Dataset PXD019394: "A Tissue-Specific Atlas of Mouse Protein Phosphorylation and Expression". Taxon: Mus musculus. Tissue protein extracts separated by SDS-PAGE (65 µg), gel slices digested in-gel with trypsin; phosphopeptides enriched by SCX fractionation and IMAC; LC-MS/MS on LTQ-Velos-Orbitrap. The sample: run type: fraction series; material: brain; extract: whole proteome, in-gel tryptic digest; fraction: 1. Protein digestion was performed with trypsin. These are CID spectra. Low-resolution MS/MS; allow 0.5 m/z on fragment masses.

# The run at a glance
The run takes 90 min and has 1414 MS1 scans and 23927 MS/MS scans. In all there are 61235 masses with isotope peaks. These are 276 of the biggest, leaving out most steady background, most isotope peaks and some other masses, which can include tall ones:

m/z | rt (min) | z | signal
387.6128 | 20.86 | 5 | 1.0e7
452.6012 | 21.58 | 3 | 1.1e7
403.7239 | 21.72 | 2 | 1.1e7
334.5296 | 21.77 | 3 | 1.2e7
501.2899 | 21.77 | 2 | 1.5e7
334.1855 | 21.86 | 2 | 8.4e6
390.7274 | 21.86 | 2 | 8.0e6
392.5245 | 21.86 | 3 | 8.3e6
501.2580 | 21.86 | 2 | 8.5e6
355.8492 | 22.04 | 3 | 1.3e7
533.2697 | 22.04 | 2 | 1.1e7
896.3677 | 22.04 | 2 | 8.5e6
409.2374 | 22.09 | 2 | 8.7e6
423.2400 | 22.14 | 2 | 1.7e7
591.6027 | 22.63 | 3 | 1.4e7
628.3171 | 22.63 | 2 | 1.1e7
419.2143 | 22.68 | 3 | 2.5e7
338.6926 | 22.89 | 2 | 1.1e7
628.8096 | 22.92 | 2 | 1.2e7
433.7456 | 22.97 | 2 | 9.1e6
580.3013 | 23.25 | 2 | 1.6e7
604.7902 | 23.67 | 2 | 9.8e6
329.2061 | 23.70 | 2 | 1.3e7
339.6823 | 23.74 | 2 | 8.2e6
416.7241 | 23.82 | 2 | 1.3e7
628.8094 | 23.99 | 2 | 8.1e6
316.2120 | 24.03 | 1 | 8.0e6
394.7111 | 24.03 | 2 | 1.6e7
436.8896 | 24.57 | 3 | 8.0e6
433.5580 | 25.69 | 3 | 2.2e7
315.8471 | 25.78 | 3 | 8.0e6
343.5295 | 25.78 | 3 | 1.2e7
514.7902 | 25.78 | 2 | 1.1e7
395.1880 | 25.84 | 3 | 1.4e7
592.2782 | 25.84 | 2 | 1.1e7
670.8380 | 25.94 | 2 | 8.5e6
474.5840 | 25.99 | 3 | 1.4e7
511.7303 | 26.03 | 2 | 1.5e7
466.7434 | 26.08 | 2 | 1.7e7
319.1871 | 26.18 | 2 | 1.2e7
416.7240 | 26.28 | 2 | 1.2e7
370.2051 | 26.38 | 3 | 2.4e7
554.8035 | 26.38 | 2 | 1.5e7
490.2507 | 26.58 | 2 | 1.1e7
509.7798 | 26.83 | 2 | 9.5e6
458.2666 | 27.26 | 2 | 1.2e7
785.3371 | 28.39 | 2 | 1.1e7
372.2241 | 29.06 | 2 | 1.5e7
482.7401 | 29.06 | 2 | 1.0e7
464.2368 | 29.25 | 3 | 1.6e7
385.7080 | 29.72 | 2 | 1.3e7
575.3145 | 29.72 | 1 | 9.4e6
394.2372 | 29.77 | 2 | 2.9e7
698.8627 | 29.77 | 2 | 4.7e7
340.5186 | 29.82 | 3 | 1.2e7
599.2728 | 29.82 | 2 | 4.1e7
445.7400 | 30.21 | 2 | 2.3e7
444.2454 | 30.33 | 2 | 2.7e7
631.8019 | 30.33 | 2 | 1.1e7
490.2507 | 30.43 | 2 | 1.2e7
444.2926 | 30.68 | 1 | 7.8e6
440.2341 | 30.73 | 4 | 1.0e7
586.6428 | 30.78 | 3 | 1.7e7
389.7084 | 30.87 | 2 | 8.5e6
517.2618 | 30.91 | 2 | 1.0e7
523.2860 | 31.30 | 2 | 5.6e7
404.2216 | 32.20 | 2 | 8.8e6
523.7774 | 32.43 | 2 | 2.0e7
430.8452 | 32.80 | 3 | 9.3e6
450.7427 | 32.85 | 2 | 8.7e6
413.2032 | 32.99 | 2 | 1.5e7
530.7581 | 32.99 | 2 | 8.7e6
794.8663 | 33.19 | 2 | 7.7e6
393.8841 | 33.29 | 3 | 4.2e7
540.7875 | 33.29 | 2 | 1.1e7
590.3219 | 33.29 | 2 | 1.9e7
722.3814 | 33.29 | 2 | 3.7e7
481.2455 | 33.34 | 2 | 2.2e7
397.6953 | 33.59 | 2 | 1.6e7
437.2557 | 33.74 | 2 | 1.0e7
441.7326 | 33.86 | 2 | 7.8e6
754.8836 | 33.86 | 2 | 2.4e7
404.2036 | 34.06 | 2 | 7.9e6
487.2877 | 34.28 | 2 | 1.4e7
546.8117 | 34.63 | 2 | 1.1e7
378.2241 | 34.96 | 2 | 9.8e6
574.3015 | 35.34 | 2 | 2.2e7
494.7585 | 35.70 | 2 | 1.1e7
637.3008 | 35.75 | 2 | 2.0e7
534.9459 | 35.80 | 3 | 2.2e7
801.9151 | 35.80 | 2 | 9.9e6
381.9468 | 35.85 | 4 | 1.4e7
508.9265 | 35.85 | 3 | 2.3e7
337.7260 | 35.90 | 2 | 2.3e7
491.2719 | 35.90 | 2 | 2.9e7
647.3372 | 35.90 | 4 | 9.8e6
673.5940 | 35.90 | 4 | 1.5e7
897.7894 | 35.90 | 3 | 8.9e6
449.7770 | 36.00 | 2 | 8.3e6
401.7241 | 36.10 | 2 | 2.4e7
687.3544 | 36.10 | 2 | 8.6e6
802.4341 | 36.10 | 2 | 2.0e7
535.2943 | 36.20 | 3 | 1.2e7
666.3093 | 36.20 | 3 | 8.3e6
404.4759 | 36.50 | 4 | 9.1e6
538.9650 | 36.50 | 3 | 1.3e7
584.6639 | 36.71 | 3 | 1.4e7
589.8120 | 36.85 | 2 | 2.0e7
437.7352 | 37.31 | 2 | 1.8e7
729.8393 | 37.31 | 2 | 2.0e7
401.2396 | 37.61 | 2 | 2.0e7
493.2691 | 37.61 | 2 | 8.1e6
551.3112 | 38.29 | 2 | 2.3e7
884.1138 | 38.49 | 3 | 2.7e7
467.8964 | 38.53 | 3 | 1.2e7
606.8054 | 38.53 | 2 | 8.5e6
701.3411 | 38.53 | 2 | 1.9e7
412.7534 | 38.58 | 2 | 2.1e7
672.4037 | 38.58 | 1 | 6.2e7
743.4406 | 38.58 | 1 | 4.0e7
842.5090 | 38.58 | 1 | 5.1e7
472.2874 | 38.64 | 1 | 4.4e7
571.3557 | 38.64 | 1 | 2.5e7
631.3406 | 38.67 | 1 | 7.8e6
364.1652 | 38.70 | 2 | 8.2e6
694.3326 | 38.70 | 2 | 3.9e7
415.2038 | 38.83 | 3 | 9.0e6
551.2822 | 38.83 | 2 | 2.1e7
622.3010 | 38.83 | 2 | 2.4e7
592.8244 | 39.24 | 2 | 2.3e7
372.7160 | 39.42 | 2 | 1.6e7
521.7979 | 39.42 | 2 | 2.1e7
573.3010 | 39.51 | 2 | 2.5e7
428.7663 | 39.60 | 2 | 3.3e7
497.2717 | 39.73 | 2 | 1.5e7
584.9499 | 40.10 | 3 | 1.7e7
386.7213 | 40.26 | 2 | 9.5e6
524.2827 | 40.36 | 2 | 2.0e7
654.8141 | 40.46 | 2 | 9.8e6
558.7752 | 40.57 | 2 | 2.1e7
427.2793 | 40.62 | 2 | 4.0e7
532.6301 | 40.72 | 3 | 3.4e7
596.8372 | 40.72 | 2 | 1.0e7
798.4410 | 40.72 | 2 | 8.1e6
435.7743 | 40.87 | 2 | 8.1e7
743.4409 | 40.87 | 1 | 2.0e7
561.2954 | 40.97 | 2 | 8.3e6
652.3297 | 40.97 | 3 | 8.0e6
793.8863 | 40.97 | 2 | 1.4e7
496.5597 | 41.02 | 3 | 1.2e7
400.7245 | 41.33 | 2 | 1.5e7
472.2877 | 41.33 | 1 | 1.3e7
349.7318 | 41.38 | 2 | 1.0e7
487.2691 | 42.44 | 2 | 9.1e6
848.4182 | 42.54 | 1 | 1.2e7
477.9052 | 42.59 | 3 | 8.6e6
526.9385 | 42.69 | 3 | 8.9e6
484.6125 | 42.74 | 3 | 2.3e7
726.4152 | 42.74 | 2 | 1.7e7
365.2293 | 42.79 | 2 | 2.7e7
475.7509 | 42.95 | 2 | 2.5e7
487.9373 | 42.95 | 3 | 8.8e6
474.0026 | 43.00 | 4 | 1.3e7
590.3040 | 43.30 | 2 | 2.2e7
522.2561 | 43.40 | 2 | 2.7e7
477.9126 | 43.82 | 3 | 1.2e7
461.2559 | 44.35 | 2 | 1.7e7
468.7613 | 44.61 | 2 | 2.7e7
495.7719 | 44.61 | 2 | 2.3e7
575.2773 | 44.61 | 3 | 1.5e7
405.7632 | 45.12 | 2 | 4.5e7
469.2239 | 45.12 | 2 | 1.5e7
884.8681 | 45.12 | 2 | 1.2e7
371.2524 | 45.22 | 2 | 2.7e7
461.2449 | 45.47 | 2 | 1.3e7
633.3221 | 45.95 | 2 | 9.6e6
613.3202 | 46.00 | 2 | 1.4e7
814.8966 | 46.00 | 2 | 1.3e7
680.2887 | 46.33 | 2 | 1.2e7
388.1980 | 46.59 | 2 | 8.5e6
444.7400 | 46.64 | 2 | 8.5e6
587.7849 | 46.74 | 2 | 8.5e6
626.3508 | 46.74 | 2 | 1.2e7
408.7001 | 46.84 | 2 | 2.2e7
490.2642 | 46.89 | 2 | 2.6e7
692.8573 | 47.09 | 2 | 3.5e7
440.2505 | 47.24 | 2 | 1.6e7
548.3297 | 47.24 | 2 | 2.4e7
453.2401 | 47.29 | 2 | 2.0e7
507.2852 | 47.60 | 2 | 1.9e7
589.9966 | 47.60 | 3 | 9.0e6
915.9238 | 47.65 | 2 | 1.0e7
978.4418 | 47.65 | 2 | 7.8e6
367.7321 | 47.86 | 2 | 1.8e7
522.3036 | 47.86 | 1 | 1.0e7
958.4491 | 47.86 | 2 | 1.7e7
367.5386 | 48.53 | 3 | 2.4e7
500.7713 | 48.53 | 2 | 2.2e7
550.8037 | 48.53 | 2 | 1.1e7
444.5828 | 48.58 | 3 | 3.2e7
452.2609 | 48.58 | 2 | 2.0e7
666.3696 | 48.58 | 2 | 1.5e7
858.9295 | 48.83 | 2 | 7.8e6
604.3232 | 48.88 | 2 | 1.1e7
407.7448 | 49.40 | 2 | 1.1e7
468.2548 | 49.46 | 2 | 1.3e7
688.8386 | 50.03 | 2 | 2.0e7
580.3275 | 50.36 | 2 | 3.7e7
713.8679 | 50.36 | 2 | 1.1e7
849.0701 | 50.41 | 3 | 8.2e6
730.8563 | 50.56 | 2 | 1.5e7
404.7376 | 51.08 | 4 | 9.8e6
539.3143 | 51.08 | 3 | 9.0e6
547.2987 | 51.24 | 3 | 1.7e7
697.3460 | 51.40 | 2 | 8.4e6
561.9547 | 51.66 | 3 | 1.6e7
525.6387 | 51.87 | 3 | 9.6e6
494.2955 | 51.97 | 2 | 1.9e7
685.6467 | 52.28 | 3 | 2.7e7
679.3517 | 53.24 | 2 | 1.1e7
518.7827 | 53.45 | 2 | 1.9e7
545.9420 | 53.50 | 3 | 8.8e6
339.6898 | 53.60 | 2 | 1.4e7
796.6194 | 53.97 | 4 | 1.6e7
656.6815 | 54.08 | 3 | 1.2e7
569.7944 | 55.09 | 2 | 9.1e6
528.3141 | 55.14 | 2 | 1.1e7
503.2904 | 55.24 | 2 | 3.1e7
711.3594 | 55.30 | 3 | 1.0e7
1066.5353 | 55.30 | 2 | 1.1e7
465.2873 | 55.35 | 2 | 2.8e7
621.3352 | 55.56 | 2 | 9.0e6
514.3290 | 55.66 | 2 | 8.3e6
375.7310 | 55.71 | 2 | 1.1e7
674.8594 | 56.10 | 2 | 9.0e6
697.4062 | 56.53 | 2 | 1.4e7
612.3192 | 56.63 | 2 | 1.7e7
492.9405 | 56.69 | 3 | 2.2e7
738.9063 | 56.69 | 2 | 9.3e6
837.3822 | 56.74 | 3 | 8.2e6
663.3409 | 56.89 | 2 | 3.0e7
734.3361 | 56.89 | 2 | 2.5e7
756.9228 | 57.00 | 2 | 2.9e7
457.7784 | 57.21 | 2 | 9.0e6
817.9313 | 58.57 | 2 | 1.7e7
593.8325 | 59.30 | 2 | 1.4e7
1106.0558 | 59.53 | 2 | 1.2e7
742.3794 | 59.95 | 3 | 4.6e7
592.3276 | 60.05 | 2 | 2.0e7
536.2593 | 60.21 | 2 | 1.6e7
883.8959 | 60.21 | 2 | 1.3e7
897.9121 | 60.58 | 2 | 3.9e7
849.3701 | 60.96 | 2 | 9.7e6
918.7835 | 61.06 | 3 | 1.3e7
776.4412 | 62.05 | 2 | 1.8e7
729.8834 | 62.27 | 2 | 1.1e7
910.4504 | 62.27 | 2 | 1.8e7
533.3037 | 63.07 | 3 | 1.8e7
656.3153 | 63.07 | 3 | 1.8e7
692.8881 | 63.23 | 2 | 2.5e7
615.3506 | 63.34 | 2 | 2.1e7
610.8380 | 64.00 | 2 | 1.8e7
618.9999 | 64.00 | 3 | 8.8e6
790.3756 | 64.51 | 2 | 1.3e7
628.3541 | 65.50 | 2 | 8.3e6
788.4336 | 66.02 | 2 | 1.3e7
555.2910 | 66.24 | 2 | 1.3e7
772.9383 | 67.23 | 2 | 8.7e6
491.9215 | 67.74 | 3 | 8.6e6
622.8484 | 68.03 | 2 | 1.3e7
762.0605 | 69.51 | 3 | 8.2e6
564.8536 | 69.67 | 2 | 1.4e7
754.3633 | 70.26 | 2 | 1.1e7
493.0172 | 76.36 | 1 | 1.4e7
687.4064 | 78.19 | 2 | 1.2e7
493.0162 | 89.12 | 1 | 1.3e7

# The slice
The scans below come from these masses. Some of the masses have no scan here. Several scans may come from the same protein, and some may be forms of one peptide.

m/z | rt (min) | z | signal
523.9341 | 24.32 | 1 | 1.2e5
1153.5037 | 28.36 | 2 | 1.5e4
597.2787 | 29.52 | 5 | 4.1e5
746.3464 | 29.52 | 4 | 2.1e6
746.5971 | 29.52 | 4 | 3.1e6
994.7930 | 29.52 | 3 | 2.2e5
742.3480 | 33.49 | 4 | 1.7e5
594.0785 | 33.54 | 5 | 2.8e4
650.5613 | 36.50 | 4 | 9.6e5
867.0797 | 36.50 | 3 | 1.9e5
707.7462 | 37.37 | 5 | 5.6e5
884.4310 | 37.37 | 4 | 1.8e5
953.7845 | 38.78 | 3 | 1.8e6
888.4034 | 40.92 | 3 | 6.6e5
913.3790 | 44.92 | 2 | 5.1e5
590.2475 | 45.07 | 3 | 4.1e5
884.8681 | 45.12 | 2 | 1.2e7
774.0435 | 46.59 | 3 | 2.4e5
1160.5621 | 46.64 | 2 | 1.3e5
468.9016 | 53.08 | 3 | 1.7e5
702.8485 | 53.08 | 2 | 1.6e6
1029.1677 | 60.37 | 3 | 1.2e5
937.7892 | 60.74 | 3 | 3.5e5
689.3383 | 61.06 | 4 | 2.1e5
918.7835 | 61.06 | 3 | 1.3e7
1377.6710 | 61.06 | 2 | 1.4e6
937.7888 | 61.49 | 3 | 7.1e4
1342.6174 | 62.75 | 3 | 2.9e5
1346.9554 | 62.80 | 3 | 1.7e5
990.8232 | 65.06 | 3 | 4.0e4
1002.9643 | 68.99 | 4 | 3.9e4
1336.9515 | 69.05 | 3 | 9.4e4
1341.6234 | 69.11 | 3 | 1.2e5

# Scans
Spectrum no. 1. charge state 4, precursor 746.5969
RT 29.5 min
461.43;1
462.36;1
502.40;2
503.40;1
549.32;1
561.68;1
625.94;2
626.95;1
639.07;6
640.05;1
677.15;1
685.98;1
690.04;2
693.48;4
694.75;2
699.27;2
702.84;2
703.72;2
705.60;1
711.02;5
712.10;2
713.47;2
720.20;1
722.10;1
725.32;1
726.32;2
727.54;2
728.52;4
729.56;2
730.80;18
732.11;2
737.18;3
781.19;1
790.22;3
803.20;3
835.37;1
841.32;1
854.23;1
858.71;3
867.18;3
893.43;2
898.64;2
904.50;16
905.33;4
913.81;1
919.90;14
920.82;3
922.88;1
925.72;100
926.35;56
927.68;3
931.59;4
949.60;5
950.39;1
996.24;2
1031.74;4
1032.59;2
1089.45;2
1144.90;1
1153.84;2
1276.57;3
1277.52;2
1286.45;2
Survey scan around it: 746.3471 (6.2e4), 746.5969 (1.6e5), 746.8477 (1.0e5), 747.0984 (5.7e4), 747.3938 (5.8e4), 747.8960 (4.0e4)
Peak identities: 690.04 (b13²⁺) | 702.84 (y13²⁺) | 790.22 (b15²⁺) | 803.20 (y15²⁺) | 867.18 (y16²⁺) | 904.50 (b9-NH3) | 905.33 (b9-NH3 iso1) | 919.90 (y26-NH3³⁺ or y26-H2O³⁺) | 925.72 (y26³⁺) | 1031.74 (y19²⁺) | 1153.84 (y21²⁺) | 1276.57 (y12) | 1277.52 (y12 iso1)
Call: HAPGVSKEDAEEQTVKPGPEEAM[+15.9949]SEEGK picked at isotope +1 (strong) / HAPGVSKEDAEEQ[+0.9840]TVKPGPEEAM[+15.9949]SEEGK (very weak)
Deamidation and a 13C precursor both add about 1 Da.
From: Microtubule-associated protein 1A (Map1a, Q9QYR6)

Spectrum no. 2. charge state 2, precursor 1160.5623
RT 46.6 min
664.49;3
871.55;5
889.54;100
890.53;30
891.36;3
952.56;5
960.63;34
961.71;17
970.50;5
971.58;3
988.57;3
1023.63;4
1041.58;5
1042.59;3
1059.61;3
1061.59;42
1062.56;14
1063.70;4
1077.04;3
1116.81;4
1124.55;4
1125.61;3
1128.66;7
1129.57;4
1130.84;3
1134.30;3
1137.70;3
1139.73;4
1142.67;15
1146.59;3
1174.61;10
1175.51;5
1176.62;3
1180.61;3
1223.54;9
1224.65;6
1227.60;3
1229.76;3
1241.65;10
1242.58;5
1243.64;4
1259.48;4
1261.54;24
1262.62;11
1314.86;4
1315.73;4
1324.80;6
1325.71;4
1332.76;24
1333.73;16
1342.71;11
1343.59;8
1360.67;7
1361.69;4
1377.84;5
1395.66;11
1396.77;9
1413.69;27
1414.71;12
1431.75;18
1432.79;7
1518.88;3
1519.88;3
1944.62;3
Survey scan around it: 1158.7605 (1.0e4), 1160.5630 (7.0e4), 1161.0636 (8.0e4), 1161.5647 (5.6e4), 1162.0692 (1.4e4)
Peak identities: 664.49 (y6) | 889.54 (y8 or b9) | 960.63 (y9) | 961.71 (y9 iso1) | 970.50 (b10-H2O) | 988.57 (b10) | 1041.58 (b11-H2O) | 1059.61 (b11) | 1061.59 (y10) | 1062.56 (y10 iso1) | 1128.66 (b12-H2O) | 1146.59 (b12) | 1174.61 (y11) | 1175.51 (y11 iso1) | 1241.65 (b13-H2O) | 1261.54 (y12) | 1262.62 (y12 iso1) | 1332.76 (y13) | 1333.73 (y13 iso1) | 1342.71 (b14-H2O) | 1360.67 (b14) | 1361.69 (b14 iso1) | 1413.69 (b15-H2O or y14-H2O) | 1431.75 (y14 or b15) | 1518.88 (y15) | 1519.88 (y15 iso1)
Call: ATSVAEDQSVASLTAPQTEETGK (strong)
From: Microtubule-associated protein 1A (Map1a, Q9QYR6)

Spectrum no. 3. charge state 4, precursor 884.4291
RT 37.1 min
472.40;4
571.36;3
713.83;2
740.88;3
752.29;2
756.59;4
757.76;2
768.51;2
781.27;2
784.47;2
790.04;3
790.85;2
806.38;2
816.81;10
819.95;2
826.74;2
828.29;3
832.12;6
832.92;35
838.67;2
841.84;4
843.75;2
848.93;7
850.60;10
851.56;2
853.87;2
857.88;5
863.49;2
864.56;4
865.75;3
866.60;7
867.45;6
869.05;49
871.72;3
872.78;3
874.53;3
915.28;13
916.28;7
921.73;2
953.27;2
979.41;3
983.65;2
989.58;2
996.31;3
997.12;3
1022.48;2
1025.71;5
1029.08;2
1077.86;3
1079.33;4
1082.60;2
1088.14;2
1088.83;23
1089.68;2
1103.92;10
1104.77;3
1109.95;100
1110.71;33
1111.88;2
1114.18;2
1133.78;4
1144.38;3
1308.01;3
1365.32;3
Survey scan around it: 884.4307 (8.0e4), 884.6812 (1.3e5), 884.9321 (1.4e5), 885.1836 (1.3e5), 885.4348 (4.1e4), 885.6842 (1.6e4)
Peak identities: 472.40 (y4) | 571.36 (y5) | 806.38 (b8) | 853.87 (b16²⁺) | 915.28 (y17²⁺) | 1079.33 (y20²⁺) | 1103.92 (y31-H2O³⁺ or y31-NH3³⁺) | 1109.95 (y31³⁺) | 1365.32 (y25²⁺)
Call: HAPGVSKEDAEEQTVKPGPEEAM[+15.9949]SEEGKVPLSR (strong)
From: Microtubule-associated protein 1A (Map1a, Q9QYR6)

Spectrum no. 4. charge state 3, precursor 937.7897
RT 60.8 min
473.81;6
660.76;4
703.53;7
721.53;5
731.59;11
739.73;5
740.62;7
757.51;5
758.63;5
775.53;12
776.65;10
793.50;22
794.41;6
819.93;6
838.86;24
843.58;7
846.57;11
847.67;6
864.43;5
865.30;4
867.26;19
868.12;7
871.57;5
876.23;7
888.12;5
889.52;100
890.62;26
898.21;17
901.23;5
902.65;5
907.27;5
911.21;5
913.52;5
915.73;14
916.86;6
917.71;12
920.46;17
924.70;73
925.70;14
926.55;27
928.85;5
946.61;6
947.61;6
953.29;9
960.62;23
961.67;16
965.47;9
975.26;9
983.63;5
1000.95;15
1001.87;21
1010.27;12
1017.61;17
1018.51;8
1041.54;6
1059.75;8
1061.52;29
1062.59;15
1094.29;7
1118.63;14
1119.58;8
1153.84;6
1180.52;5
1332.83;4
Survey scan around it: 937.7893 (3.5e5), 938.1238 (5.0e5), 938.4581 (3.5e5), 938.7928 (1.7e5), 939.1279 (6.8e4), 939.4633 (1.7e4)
Peak identities: 731.59 (b14-H2O²⁺) | 740.62 (b14²⁺) | 775.53 (b8-H2O or y7-NH3) | 793.50 (b8) | 794.41 (b8 iso1) | 846.57 (b9-H2O) | 847.67 (b9-H2O iso1) | 864.43 (b9) | 867.26 (b17-H2O²⁺) | 871.57 (y8-H2O) | 876.23 (b17²⁺) | 889.52 (y8) | 890.62 (y8 iso1) | 917.71 (b18-H2O²⁺) | 926.55 (b18²⁺) | 953.29 (b19-H2O²⁺) | 960.62 (y9) | 961.67 (y9 iso1) | 965.47 (a10 or y18-H2O²⁺) | 1010.27 (y19²⁺) | 1059.75 (y20²⁺) | 1061.52 (y10) | 1062.59 (y10 iso1) | 1153.84 (y22²⁺) | 1332.83 (y13)
Call: LSSFATSVAED[+57.0215]QSVASLTAPQTEETGK (very weak) / LSSFATSVAE[+57.0215]DQSVASLTAPQTEETGK (very weak)
Same sequence; the site is what is uncertain.
From: Microtubule-associated protein 1A (Map1a, Q9QYR6), if the peptide is right

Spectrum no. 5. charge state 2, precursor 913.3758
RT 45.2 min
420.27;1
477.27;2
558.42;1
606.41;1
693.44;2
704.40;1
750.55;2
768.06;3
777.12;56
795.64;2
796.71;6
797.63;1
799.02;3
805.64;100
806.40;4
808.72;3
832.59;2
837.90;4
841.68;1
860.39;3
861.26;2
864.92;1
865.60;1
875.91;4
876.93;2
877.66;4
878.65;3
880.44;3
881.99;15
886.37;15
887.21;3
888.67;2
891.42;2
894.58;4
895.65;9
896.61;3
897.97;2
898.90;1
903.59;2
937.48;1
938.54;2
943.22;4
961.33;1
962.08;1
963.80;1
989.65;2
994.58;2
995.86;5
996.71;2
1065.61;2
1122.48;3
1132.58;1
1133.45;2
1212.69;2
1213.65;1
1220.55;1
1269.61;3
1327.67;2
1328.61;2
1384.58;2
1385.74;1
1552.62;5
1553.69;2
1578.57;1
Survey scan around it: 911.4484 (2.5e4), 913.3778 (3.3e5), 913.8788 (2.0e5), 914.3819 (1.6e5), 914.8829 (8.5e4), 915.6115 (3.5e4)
Peak identities: 805.64 (y13²⁺) | 832.59 (b7) | 994.58 (y8) | 1122.48 (y9) | 1133.45 (b9) | 1269.61 (y10) | 1384.58 (y11) | 1385.74 (y11 iso1)
Call: SEPQDFQED[+57.0215]SWGDTK (moderate)
From: Microtubule-associated protein 1A (Map1a, Q9QYR6), if the peptide is right

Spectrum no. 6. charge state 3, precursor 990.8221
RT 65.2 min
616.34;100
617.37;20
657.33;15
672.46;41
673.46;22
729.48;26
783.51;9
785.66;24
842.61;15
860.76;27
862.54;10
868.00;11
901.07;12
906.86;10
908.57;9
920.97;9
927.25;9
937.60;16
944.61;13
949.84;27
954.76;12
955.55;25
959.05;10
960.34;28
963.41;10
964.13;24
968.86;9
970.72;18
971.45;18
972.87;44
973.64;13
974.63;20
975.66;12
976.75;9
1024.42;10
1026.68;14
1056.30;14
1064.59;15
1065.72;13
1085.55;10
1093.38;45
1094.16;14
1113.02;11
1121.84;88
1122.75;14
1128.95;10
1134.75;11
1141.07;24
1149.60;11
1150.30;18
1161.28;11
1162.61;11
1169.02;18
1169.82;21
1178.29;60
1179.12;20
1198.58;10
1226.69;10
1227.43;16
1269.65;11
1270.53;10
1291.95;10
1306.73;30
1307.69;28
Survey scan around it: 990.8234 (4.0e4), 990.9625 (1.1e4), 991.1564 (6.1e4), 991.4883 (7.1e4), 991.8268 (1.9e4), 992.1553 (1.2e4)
Peak identities: 616.34 (y5) | 617.37 (y5 iso1) | 729.48 (y6) | 785.66 (b16²⁺) | 842.61 (y7) | 908.57 (y17²⁺) | 944.61 (b19²⁺) | 955.55 (b9) | 970.72 (y8) | 1093.38 (y21²⁺) | 1121.84 (b22²⁺) | 1178.29 (b23²⁺) | 1226.69 (b12)
Call: [+57.0215]-SPQAQDTLGSLAGGQTGC[+57.0215]TIQLLPEQDK (very weak) / SPQAQD[+57.0215]TLGSLAGGQTGC[+57.0215]TIQLLPEQDK (very weak)
Same sequence; the site is what is uncertain.
From: Microtubule-associated protein 1A (Map1a, Q9QYR6), if the peptide is right

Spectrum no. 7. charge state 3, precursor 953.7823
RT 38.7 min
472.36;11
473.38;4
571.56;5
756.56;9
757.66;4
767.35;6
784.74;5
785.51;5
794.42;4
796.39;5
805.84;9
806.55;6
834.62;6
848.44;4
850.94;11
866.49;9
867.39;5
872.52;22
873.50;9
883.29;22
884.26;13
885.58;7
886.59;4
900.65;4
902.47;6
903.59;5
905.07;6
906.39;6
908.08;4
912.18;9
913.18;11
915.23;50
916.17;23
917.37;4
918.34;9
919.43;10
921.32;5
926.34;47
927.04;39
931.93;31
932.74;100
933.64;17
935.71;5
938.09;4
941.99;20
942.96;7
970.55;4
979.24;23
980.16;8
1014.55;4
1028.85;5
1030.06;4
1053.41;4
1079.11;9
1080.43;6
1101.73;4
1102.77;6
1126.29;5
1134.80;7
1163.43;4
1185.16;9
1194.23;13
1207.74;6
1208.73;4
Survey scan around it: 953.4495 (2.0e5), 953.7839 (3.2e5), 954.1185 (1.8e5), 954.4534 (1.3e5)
Peak identities: 472.36 (y4) | 473.38 (y4 iso1) | 756.56 (y7) | 757.66 (y7 iso1) | 805.84 (b15²⁺) | 866.49 (y16²⁺ or b24³⁺) | 885.58 (y8) | 886.59 (y8 iso1) | 902.47 (b8) | 915.23 (y17²⁺) | 979.24 (y18²⁺) | 1014.55 (y9) | 1079.11 (y20²⁺) | 1080.43 (b20²⁺) | 1101.73 (y10) | 1185.16 (b22-H2O²⁺) | 1194.23 (b22²⁺) | 1207.74 (y22²⁺)
Call: EDAEEQTVKPGPEEAM[+15.9949]SEEGKVPLSR picked at isotope +1 (very strong)
From: Microtubule-associated protein 1A (Map1a, Q9QYR6)

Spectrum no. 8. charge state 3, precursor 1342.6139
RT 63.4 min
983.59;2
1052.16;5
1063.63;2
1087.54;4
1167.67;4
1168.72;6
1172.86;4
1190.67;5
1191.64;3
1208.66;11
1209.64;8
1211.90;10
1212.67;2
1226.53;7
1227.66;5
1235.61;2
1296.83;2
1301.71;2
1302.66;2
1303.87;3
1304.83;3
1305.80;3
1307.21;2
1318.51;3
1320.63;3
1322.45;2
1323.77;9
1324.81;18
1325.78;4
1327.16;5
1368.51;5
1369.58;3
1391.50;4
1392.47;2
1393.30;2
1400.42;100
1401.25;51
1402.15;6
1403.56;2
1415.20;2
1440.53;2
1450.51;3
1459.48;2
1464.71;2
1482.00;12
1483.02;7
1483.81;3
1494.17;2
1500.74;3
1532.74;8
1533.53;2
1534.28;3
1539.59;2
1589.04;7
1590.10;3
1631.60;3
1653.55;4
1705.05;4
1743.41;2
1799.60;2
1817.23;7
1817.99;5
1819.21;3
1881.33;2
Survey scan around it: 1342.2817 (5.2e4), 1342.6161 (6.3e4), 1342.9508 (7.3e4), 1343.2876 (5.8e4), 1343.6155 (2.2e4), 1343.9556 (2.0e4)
Peak identities: 1052.16 (y19²⁺) | 1063.63 (b10) | 1087.54 (y20²⁺) | 1167.67 (b22²⁺) | 1208.66 (b11-H2O) | 1209.64 (b11-H2O iso1) | 1211.90 (y33³⁺) | 1226.53 (b11) | 1227.66 (b11 iso1) | 1323.77 (b12) | 1400.42 (y26²⁺) | 1482.00 (y27²⁺) | 1532.74 (y28²⁺)
Call: TYGAPETELTYPPN[+0.9840]M[+15.9949]VAAPLAEEEHVSSATSITEC[+57.0215]DK (moderate)
From: Microtubule-associated protein 1A (Map1a, Q9QYR6), if the peptide is right

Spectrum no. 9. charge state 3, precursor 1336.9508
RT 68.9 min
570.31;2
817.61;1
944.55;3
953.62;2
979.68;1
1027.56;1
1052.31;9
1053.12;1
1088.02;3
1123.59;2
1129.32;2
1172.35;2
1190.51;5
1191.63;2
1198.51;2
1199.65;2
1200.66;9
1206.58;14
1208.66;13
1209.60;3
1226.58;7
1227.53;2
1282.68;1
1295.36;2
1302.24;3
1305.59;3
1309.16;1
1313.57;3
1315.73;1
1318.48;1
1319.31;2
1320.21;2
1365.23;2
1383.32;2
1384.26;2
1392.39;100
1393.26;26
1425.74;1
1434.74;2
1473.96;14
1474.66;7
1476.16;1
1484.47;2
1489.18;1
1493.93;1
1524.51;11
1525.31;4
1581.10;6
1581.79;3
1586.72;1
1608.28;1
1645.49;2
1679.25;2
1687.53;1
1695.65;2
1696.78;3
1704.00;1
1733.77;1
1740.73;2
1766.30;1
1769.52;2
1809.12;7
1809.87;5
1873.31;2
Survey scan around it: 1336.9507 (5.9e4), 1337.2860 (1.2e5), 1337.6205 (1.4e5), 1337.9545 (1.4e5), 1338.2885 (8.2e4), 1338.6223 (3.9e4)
Peak identities: 944.55 (b9-H2O) | 1052.31 (y19²⁺) | 1200.66 (y33-H2O³⁺ or y33-NH3³⁺) | 1206.58 (y33³⁺) | 1208.66 (b11-H2O) | 1209.60 (b11-H2O iso1) | 1226.58 (b11) | 1227.53 (b11 iso1) | 1295.36 (y24²⁺) | 1305.59 (b12-H2O) | 1392.39 (y26²⁺) | 1473.96 (y27²⁺) | 1524.51 (y28²⁺) | 1581.10 (y29²⁺) | 1679.25 (b32²⁺) | 1695.65 (y31²⁺) | 1809.12 (y33²⁺)
Call: TYGAPETELTYPPNMVAAPLAEEEHVSSATSITEC[+57.0215]DK (strong)
From: Microtubule-associated protein 1A (Map1a, Q9QYR6)

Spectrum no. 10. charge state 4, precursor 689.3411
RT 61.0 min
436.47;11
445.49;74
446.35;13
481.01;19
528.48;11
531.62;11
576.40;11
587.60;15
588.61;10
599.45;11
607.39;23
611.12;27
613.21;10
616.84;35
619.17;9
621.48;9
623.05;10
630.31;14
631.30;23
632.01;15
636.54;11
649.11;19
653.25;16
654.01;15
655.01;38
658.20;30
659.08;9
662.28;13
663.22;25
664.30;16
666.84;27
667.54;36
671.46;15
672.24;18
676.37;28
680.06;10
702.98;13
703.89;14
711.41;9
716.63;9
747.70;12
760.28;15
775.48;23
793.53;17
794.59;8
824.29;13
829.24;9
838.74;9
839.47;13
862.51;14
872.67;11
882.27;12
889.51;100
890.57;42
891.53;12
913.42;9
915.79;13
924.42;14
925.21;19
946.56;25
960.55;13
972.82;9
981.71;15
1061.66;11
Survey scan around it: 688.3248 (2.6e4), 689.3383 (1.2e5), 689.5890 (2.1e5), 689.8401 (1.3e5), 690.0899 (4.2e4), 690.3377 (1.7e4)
Peak identities: 445.49 (y8²⁺) | 607.39 (b6) | 666.84 (y13²⁺) | 676.37 (b7-H2O) | 716.63 (y14²⁺) | 747.70 (b15²⁺) | 760.28 (y15²⁺) | 775.48 (b8-H2O or y7-NH3) | 793.53 (b8) | 794.59 (b8 iso1) | 824.29 (y16²⁺) | 889.51 (y8) | 890.57 (y8 iso1) | 960.55 (y9) | 981.71 (y19²⁺) | 1061.66 (y10)
Call: LSSFATSVAEDQSVASLTAPQTEETGK (strong)
From: Microtubule-associated protein 1A (Map1a, Q9QYR6)

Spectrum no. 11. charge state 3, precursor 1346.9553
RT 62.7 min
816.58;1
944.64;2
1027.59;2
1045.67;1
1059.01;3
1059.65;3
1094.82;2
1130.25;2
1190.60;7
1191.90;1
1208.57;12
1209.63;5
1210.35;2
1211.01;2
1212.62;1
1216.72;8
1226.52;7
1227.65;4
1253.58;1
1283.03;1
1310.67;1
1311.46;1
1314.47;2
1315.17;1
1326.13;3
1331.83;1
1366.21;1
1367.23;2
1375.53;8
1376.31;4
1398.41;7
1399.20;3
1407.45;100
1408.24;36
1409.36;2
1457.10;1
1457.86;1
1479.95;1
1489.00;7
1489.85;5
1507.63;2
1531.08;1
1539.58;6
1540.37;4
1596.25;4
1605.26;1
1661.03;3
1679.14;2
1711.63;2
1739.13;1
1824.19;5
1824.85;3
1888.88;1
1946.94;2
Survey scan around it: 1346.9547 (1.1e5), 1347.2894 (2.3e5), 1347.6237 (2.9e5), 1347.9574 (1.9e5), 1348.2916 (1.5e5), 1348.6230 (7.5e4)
Peak identities: 1059.01 (y19²⁺) | 1130.25 (y21²⁺) | 1208.57 (b11-H2O) | 1209.63 (b11-H2O iso1) | 1226.52 (b11) | 1227.65 (b11 iso1) | 1407.45 (y26²⁺) | 1489.00 (y27²⁺) | 1539.58 (y28²⁺) | 1596.25 (y29²⁺) | 1824.19 (y33²⁺)
Call: TYGAPETELTYPPNM[+15.9949]VAAPLAEEEHVSSATSITEC[+71.0371]DK (very weak)
From: Microtubule-associated protein 1A (Map1a, Q9QYR6), if the peptide is right

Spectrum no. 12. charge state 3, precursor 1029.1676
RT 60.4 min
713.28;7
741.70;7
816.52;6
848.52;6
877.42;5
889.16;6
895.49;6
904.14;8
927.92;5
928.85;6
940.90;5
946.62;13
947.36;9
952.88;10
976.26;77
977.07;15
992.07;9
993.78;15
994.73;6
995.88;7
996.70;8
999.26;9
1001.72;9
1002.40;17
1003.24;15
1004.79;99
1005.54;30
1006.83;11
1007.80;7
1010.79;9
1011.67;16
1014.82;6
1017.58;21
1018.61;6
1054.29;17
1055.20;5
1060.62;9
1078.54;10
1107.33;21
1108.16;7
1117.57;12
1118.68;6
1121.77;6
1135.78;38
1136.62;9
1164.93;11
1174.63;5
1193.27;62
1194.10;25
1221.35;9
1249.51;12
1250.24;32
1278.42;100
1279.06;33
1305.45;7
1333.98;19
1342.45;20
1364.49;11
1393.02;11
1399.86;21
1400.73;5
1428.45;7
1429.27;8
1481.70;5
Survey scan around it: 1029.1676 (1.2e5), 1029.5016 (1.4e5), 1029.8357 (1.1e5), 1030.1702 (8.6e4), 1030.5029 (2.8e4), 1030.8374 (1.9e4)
Peak identities: no assignments
Call: no confident match

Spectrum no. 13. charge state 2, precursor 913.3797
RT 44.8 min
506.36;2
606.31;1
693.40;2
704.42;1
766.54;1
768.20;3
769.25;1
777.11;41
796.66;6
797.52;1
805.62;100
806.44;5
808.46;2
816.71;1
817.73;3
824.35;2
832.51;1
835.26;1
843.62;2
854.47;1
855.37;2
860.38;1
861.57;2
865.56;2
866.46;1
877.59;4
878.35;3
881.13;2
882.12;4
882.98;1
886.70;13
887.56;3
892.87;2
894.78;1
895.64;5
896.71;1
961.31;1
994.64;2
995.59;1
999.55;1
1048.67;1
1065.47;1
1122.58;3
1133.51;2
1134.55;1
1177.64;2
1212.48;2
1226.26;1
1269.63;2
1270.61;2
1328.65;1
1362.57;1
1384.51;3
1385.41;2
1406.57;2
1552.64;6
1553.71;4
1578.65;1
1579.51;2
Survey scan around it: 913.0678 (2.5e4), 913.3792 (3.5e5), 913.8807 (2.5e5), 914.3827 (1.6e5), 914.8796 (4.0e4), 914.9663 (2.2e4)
Peak identities: 693.40 (y6) | 805.62 (y13²⁺) | 1122.58 (y9) | 1269.63 (y10) | 1270.61 (y10 iso1) | 1384.51 (y11) | 1385.41 (y11 iso1)
Call: SEPQDFQED[+57.0215]SWGDTK (weak) / SEPQDFQE[+57.0215]DSWGDTK (very weak)
Same sequence; the site is what is uncertain.
From: Microtubule-associated protein 1A (Map1a, Q9QYR6), if the peptide is right

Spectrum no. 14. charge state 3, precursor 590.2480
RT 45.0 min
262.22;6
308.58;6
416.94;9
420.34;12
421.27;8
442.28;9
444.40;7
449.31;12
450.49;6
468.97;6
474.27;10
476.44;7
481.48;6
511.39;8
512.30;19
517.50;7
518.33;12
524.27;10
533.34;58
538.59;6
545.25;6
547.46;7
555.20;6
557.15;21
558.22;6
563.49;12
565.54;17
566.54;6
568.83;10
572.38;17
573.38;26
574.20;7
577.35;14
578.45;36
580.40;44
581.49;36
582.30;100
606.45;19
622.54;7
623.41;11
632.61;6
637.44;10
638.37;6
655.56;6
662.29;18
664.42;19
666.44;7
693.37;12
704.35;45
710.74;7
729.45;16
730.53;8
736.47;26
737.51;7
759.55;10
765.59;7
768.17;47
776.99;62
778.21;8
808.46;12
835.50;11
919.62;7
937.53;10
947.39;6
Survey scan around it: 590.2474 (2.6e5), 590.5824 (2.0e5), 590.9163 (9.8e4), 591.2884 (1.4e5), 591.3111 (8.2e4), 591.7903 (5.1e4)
Peak identities: 416.94 (b7²⁺) | 420.34 (y4) | 442.28 (b4) | 524.27 (y9-H2O²⁺) | 533.34 (y9²⁺) | 557.15 (b5) | 558.22 (b5 iso1) | 573.38 (b10-H2O²⁺) | 582.30 (b10²⁺) | 606.45 (y5) | 664.42 (y11²⁺) | 666.44 (b11-H2O²⁺) | 693.37 (y6) | 704.35 (b6) | 776.99 (y13²⁺) | 808.46 (y7) | 937.53 (y8)
Call: SEPQDFQEDSWGDTK (very strong)
From: Microtubule-associated protein 1A (Map1a, Q9QYR6)

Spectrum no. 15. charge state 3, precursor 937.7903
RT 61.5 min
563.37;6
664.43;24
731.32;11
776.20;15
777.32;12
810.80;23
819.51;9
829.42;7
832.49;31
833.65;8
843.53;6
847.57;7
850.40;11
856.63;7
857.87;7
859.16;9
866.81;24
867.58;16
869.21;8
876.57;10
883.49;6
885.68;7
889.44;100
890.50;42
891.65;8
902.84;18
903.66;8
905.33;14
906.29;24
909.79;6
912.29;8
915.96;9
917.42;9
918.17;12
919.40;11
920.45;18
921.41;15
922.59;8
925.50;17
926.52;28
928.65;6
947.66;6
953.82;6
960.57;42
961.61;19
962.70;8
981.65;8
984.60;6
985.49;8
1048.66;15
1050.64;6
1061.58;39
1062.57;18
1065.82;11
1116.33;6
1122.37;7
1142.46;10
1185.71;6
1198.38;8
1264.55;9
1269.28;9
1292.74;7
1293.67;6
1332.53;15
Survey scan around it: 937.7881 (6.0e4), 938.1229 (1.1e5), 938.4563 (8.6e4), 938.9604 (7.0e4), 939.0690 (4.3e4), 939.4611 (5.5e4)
Peak identities: 664.43 (y6 or b6) | 776.20 (b15²⁺) | 819.51 (b16²⁺) | 832.49 (b8-H2O) | 833.65 (b8-H2O iso1) | 850.40 (b8) | 889.44 (y8) | 890.50 (y8 iso1) | 926.52 (b18²⁺) | 960.57 (y9) | 961.61 (y9 iso1) | 981.65 (y19²⁺) | 1050.64 (b10) | 1061.58 (y10) | 1062.57 (y10 iso1) | 1065.82 (b21-H2O²⁺ or y21-H2O²⁺) | 1293.67 (b12)
Call: [+57.0215]-LSSFATSVAEDQSVASLTAPQTEETGK (very weak)
From: Microtubule-associated protein 1A (Map1a, Q9QYR6), if the peptide is right

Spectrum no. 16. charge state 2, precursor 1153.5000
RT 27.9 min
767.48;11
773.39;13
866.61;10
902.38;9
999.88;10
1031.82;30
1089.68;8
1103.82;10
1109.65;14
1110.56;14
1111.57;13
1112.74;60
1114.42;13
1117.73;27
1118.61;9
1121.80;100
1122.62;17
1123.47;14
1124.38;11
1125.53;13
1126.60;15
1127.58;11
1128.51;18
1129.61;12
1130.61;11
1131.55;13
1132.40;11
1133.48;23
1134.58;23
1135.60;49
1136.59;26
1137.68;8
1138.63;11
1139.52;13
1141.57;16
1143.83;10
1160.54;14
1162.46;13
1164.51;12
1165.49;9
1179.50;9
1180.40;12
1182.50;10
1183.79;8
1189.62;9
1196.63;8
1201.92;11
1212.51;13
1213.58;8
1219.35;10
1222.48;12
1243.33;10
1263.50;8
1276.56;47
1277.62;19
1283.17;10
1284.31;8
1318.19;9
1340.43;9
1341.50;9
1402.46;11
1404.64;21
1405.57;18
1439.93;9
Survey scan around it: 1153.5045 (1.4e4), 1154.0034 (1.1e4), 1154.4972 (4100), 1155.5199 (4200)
Peak identities: 767.48 (y7) | 902.38 (b8) | 1179.50 (y11) | 1276.56 (y12) | 1277.62 (y12 iso1) | 1404.64 (y13) | 1405.57 (y13 iso1)
Call: EDAEEQTVKPGPEEAM[+15.9949]SEEGK (strong)
From: Microtubule-associated protein 1A (Map1a, Q9QYR6)

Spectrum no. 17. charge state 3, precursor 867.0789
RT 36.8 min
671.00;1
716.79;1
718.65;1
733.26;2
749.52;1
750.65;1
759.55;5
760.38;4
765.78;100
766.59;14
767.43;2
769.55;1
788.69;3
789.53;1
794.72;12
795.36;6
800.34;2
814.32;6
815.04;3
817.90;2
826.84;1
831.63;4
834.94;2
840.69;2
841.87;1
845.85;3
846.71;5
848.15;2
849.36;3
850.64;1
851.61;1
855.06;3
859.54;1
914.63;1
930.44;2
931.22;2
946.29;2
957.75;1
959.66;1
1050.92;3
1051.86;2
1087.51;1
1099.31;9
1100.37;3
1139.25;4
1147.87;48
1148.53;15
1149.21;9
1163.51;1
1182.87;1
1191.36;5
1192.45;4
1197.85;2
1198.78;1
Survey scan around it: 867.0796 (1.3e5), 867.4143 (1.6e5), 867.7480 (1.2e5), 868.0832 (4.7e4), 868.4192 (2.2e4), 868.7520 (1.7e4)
Peak identities: 765.78 (y22³⁺) | 794.72 (y23³⁺) | 1099.31 (y21²⁺) | 1147.87 (y22²⁺) | 1191.36 (y23²⁺)
Call: M[+15.9949]ASPPPSGPPSAAHTPFHQSPVEEK (strong)
From: Microtubule-associated protein 1A (Map1a, Q9QYR6)

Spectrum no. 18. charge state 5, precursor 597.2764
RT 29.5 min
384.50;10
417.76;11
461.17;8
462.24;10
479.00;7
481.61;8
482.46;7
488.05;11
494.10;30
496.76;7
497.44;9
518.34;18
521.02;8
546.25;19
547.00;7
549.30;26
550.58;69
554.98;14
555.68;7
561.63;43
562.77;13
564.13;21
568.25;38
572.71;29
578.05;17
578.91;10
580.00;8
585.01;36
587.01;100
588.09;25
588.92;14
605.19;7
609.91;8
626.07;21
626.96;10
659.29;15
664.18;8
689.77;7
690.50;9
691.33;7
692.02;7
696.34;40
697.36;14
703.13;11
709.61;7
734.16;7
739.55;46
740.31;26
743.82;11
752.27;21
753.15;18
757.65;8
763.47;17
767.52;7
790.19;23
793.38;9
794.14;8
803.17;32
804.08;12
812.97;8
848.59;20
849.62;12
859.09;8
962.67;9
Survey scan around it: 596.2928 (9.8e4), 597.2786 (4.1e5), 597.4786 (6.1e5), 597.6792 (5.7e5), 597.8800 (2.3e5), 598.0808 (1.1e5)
Peak identities: 462.24 (y4 or b5) | 496.76 (b10²⁺) | 549.30 (y5 or b6) | 561.63 (b11²⁺ or y10²⁺) | 626.07 (b12²⁺) | 696.34 (y6) | 697.36 (y6 iso1) | 739.55 (b21³⁺) | 752.27 (y14²⁺) | 767.52 (y7) | 790.19 (b15²⁺) | 803.17 (y15²⁺)
Call: HAPGVSKEDAEEQTVKPGPEEAM[+15.9949]SEEGK (strong)
From: Microtubule-associated protein 1A (Map1a, Q9QYR6)

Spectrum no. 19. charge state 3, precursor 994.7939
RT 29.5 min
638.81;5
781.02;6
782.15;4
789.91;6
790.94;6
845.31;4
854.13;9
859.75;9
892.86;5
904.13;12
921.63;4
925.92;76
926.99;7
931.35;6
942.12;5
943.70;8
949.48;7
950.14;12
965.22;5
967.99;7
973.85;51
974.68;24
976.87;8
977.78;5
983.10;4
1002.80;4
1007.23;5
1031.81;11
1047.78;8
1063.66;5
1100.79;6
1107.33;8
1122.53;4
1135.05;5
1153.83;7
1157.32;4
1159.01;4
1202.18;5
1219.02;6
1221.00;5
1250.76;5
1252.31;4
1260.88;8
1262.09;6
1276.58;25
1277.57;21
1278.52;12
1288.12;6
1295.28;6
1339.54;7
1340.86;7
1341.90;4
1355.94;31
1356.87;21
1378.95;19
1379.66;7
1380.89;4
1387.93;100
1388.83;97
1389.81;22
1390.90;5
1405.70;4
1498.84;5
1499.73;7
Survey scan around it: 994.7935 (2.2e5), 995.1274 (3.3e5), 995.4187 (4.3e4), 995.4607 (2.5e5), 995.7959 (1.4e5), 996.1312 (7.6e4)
Peak identities: 789.91 (b15²⁺) | 854.13 (b16²⁺) | 925.92 (y26³⁺) | 1031.81 (y19²⁺) | 1122.53 (y10) | 1250.76 (b12) | 1276.58 (y12) | 1277.57 (y12 iso1) | 1387.93 (y26²⁺)
Call: HAPGVSKEDAEEQTVKPGPEEAM[+15.9949]SEEGK (strong)
From: Microtubule-associated protein 1A (Map1a, Q9QYR6)

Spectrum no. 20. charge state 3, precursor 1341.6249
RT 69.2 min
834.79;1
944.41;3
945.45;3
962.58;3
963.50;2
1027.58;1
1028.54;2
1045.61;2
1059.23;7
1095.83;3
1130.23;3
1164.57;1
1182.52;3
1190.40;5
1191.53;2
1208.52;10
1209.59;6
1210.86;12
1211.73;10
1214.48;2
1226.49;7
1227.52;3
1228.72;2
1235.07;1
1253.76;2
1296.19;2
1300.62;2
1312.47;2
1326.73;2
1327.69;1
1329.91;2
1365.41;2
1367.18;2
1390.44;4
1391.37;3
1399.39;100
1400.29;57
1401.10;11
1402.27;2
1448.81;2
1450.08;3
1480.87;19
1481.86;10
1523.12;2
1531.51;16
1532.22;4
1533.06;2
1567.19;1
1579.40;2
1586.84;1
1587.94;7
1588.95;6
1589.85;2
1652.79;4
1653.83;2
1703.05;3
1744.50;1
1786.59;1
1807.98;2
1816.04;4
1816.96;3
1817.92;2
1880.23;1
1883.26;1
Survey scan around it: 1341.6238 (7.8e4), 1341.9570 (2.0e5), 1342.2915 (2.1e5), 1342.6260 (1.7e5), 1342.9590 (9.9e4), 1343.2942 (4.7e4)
Peak identities: 944.41 (b9-H2O) | 962.58 (b9) | 1130.23 (y21²⁺) | 1208.52 (b11-H2O) | 1209.59 (b11-H2O iso1) | 1210.86 (y33³⁺) | 1226.49 (b11) | 1227.52 (b11 iso1) | 1399.39 (y26²⁺) | 1480.87 (y27²⁺) | 1531.51 (y28²⁺) | 1587.94 (y29²⁺) | 1703.05 (y31²⁺) | 1816.04 (y33²⁺)
Call: TYGAPETELTYPPNMVAAPLAEEEHVSSATSITEC[+71.0371]DK (very weak)
From: Microtubule-associated protein 1A (Map1a, Q9QYR6), if the peptide is right

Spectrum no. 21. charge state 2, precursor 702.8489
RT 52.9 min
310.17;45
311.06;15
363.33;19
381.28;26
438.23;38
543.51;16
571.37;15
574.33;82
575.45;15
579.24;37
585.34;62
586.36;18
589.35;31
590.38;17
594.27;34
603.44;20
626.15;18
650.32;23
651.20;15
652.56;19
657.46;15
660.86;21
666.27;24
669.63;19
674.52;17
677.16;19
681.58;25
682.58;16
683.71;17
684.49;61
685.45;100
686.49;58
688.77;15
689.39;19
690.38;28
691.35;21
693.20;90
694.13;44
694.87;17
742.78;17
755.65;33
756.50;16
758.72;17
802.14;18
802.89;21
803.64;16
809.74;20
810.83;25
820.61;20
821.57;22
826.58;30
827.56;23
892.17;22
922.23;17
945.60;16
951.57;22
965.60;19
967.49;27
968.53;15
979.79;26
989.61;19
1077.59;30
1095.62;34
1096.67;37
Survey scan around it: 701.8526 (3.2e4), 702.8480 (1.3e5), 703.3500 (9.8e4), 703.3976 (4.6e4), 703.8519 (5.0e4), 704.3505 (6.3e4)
Peak identities: 310.17 (y3) | 363.33 (y4-H2O) | 381.28 (y4) | 438.23 (y5) | 579.24 (b5) | 585.34 (y6) | 586.36 (y6 iso1) | 650.32 (b6) | 684.49 (y7) | 755.65 (y8) | 756.50 (y8 iso1) | 820.61 (b8) | 826.58 (y9) | 967.49 (b9) | 968.53 (b9 iso1) | 989.61 (y10) | 1077.59 (b11-H2O) | 1095.62 (b11)
Call: LSSQYAAVFGAPGH (very strong)
From: Microtubule-associated protein 1A (Map1a, Q9QYR6)

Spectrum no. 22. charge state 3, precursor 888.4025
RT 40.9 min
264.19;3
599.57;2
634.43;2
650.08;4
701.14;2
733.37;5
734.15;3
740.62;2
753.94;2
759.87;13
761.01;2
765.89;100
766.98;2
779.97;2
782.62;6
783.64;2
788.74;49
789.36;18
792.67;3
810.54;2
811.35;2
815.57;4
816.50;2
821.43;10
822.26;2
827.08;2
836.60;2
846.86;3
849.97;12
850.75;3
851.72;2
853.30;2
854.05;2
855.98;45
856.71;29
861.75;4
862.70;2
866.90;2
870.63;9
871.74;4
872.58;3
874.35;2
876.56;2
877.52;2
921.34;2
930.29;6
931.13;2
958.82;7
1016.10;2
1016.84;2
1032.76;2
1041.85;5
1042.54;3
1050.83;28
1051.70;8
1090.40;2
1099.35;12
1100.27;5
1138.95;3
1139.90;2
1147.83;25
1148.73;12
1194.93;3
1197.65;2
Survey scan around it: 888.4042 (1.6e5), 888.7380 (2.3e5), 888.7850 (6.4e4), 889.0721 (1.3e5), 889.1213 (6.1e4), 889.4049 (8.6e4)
Peak identities: no assignments
Call: no confident match

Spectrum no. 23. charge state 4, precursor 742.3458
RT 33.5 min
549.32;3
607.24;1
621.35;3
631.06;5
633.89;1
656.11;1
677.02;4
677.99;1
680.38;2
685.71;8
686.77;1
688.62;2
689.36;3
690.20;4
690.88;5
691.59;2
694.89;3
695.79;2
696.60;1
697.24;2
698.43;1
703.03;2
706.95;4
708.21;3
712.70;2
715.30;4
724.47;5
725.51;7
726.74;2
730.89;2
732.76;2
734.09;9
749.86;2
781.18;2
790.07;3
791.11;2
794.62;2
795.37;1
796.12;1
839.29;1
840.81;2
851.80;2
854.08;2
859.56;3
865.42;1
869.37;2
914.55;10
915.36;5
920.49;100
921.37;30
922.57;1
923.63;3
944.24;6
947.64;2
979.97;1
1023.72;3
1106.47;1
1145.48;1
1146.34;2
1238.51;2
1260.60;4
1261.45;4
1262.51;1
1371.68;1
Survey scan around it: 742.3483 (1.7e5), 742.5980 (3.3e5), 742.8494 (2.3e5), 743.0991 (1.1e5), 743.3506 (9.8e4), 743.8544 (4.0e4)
Against scan 19, the neutral mass is about 16.01 Da lighter. Recurring here: that scan's b15²⁺. Shifted by that mass, divided by the ion's charge: that scan's y12 to 1260.60, y19²⁺ to 1023.72, y26³⁺ to 920.49.
Peak identities: 694.89 (y13²⁺) | 790.07 (b15²⁺) | 920.49 (y26³⁺) | 923.63 (y17²⁺) | 1023.72 (y19²⁺) | 1260.60 (y12) | 1261.45 (y12 iso1)
Call: HAPGVSKEDAEEQTVKPGPEEAMSEEGK (strong)
From: Microtubule-associated protein 1A (Map1a, Q9QYR6)

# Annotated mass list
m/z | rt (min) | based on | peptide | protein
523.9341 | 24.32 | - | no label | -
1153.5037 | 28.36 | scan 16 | EDAEEQTVKPGPEEAM[+15.9949]SEEGK | Map1a
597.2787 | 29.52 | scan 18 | HAPGVSKEDAEEQTVKPGPEEAM[+15.9949]SEEGK | Map1a
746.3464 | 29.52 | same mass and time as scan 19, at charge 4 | HAPGVSKEDAEEQTVKPGPEEAM[+15.9949]SEEGK | Map1a
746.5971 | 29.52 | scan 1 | HAPGVSKEDAEEQTVKPGPEEAM[+15.9949]SEEGK picked at isotope +1 | Map1a
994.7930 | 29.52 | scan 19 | HAPGVSKEDAEEQTVKPGPEEAM[+15.9949]SEEGK | Map1a
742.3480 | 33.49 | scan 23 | HAPGVSKEDAEEQTVKPGPEEAMSEEGK | Map1a
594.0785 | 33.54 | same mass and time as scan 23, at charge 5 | HAPGVSKEDAEEQTVKPGPEEAMSEEGK | Map1a
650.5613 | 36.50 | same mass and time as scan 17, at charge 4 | M[+15.9949]ASPPPSGPPSAAHTPFHQSPVEEK | Map1a
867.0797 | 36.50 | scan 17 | M[+15.9949]ASPPPSGPPSAAHTPFHQSPVEEK | Map1a
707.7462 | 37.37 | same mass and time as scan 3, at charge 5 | HAPGVSKEDAEEQTVKPGPEEAM[+15.9949]SEEGKVPLSR | Map1a
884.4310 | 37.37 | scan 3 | HAPGVSKEDAEEQTVKPGPEEAM[+15.9949]SEEGKVPLSR | Map1a
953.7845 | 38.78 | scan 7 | EDAEEQTVKPGPEEAM[+15.9949]SEEGKVPLSR picked at isotope +1 | Map1a
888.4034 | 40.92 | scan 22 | no label | -
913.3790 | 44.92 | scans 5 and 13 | SEPQDFQED[+57.0215]SWGDTK (uncertain) | Map1a, if the peptide is right
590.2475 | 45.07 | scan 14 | SEPQDFQEDSWGDTK | Map1a
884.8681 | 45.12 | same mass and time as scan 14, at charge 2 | SEPQDFQEDSWGDTK | Map1a
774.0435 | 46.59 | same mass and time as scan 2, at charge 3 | ATSVAEDQSVASLTAPQTEETGK | Map1a
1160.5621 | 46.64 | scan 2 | ATSVAEDQSVASLTAPQTEETGK | Map1a
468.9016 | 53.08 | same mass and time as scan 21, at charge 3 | LSSQYAAVFGAPGH | Map1a
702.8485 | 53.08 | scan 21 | LSSQYAAVFGAPGH | Map1a
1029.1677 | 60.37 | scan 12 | no label | -
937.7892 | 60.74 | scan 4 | LSSFATSVAED[+57.0215]QSVASLTAPQTEETGK (only a guess) | Map1a, if the peptide is right
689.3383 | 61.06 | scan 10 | LSSFATSVAEDQSVASLTAPQTEETGK | Map1a
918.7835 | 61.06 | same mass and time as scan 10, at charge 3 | LSSFATSVAEDQSVASLTAPQTEETGK | Map1a
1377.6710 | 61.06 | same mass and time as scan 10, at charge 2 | LSSFATSVAEDQSVASLTAPQTEETGK | Map1a
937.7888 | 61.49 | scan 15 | [+57.0215]-LSSFATSVAEDQSVASLTAPQTEETGK (only a guess) | Map1a, if the peptide is right
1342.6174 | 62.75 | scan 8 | TYGAPETELTYPPN[+0.9840]M[+15.9949]VAAPLAEEEHVSSATSITEC[+57.0215]DK (uncertain) | Map1a, if the peptide is right
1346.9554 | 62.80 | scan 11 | TYGAPETELTYPPNM[+15.9949]VAAPLAEEEHVSSATSITEC[+71.0371]DK (only a guess) | Map1a, if the peptide is right
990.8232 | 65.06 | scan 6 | [+57.0215]-SPQAQDTLGSLAGGQTGC[+57.0215]TIQLLPEQDK (only a guess) | Map1a, if the peptide is right
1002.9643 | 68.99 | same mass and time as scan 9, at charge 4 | TYGAPETELTYPPNMVAAPLAEEEHVSSATSITEC[+57.0215]DK | Map1a
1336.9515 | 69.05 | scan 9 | TYGAPETELTYPPNMVAAPLAEEEHVSSATSITEC[+57.0215]DK | Map1a
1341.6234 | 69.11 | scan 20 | TYGAPETELTYPPNMVAAPLAEEEHVSSATSITEC[+71.0371]DK (only a guess) | Map1a, if the peptide is right

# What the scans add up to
- Scans 1, 2, 3, 7, 9, 10, 14, 16, 17, 18, 19, 21 and 23: 10 peptides of Microtubule-associated protein 1A (Map1a, Q9QYR6). These scans cover residues 800-863, 950-963 and 989-1061 of its 2776 residues. Scans 4, 5, 6, 8, 11, 13, 15 and 20 may belong here too.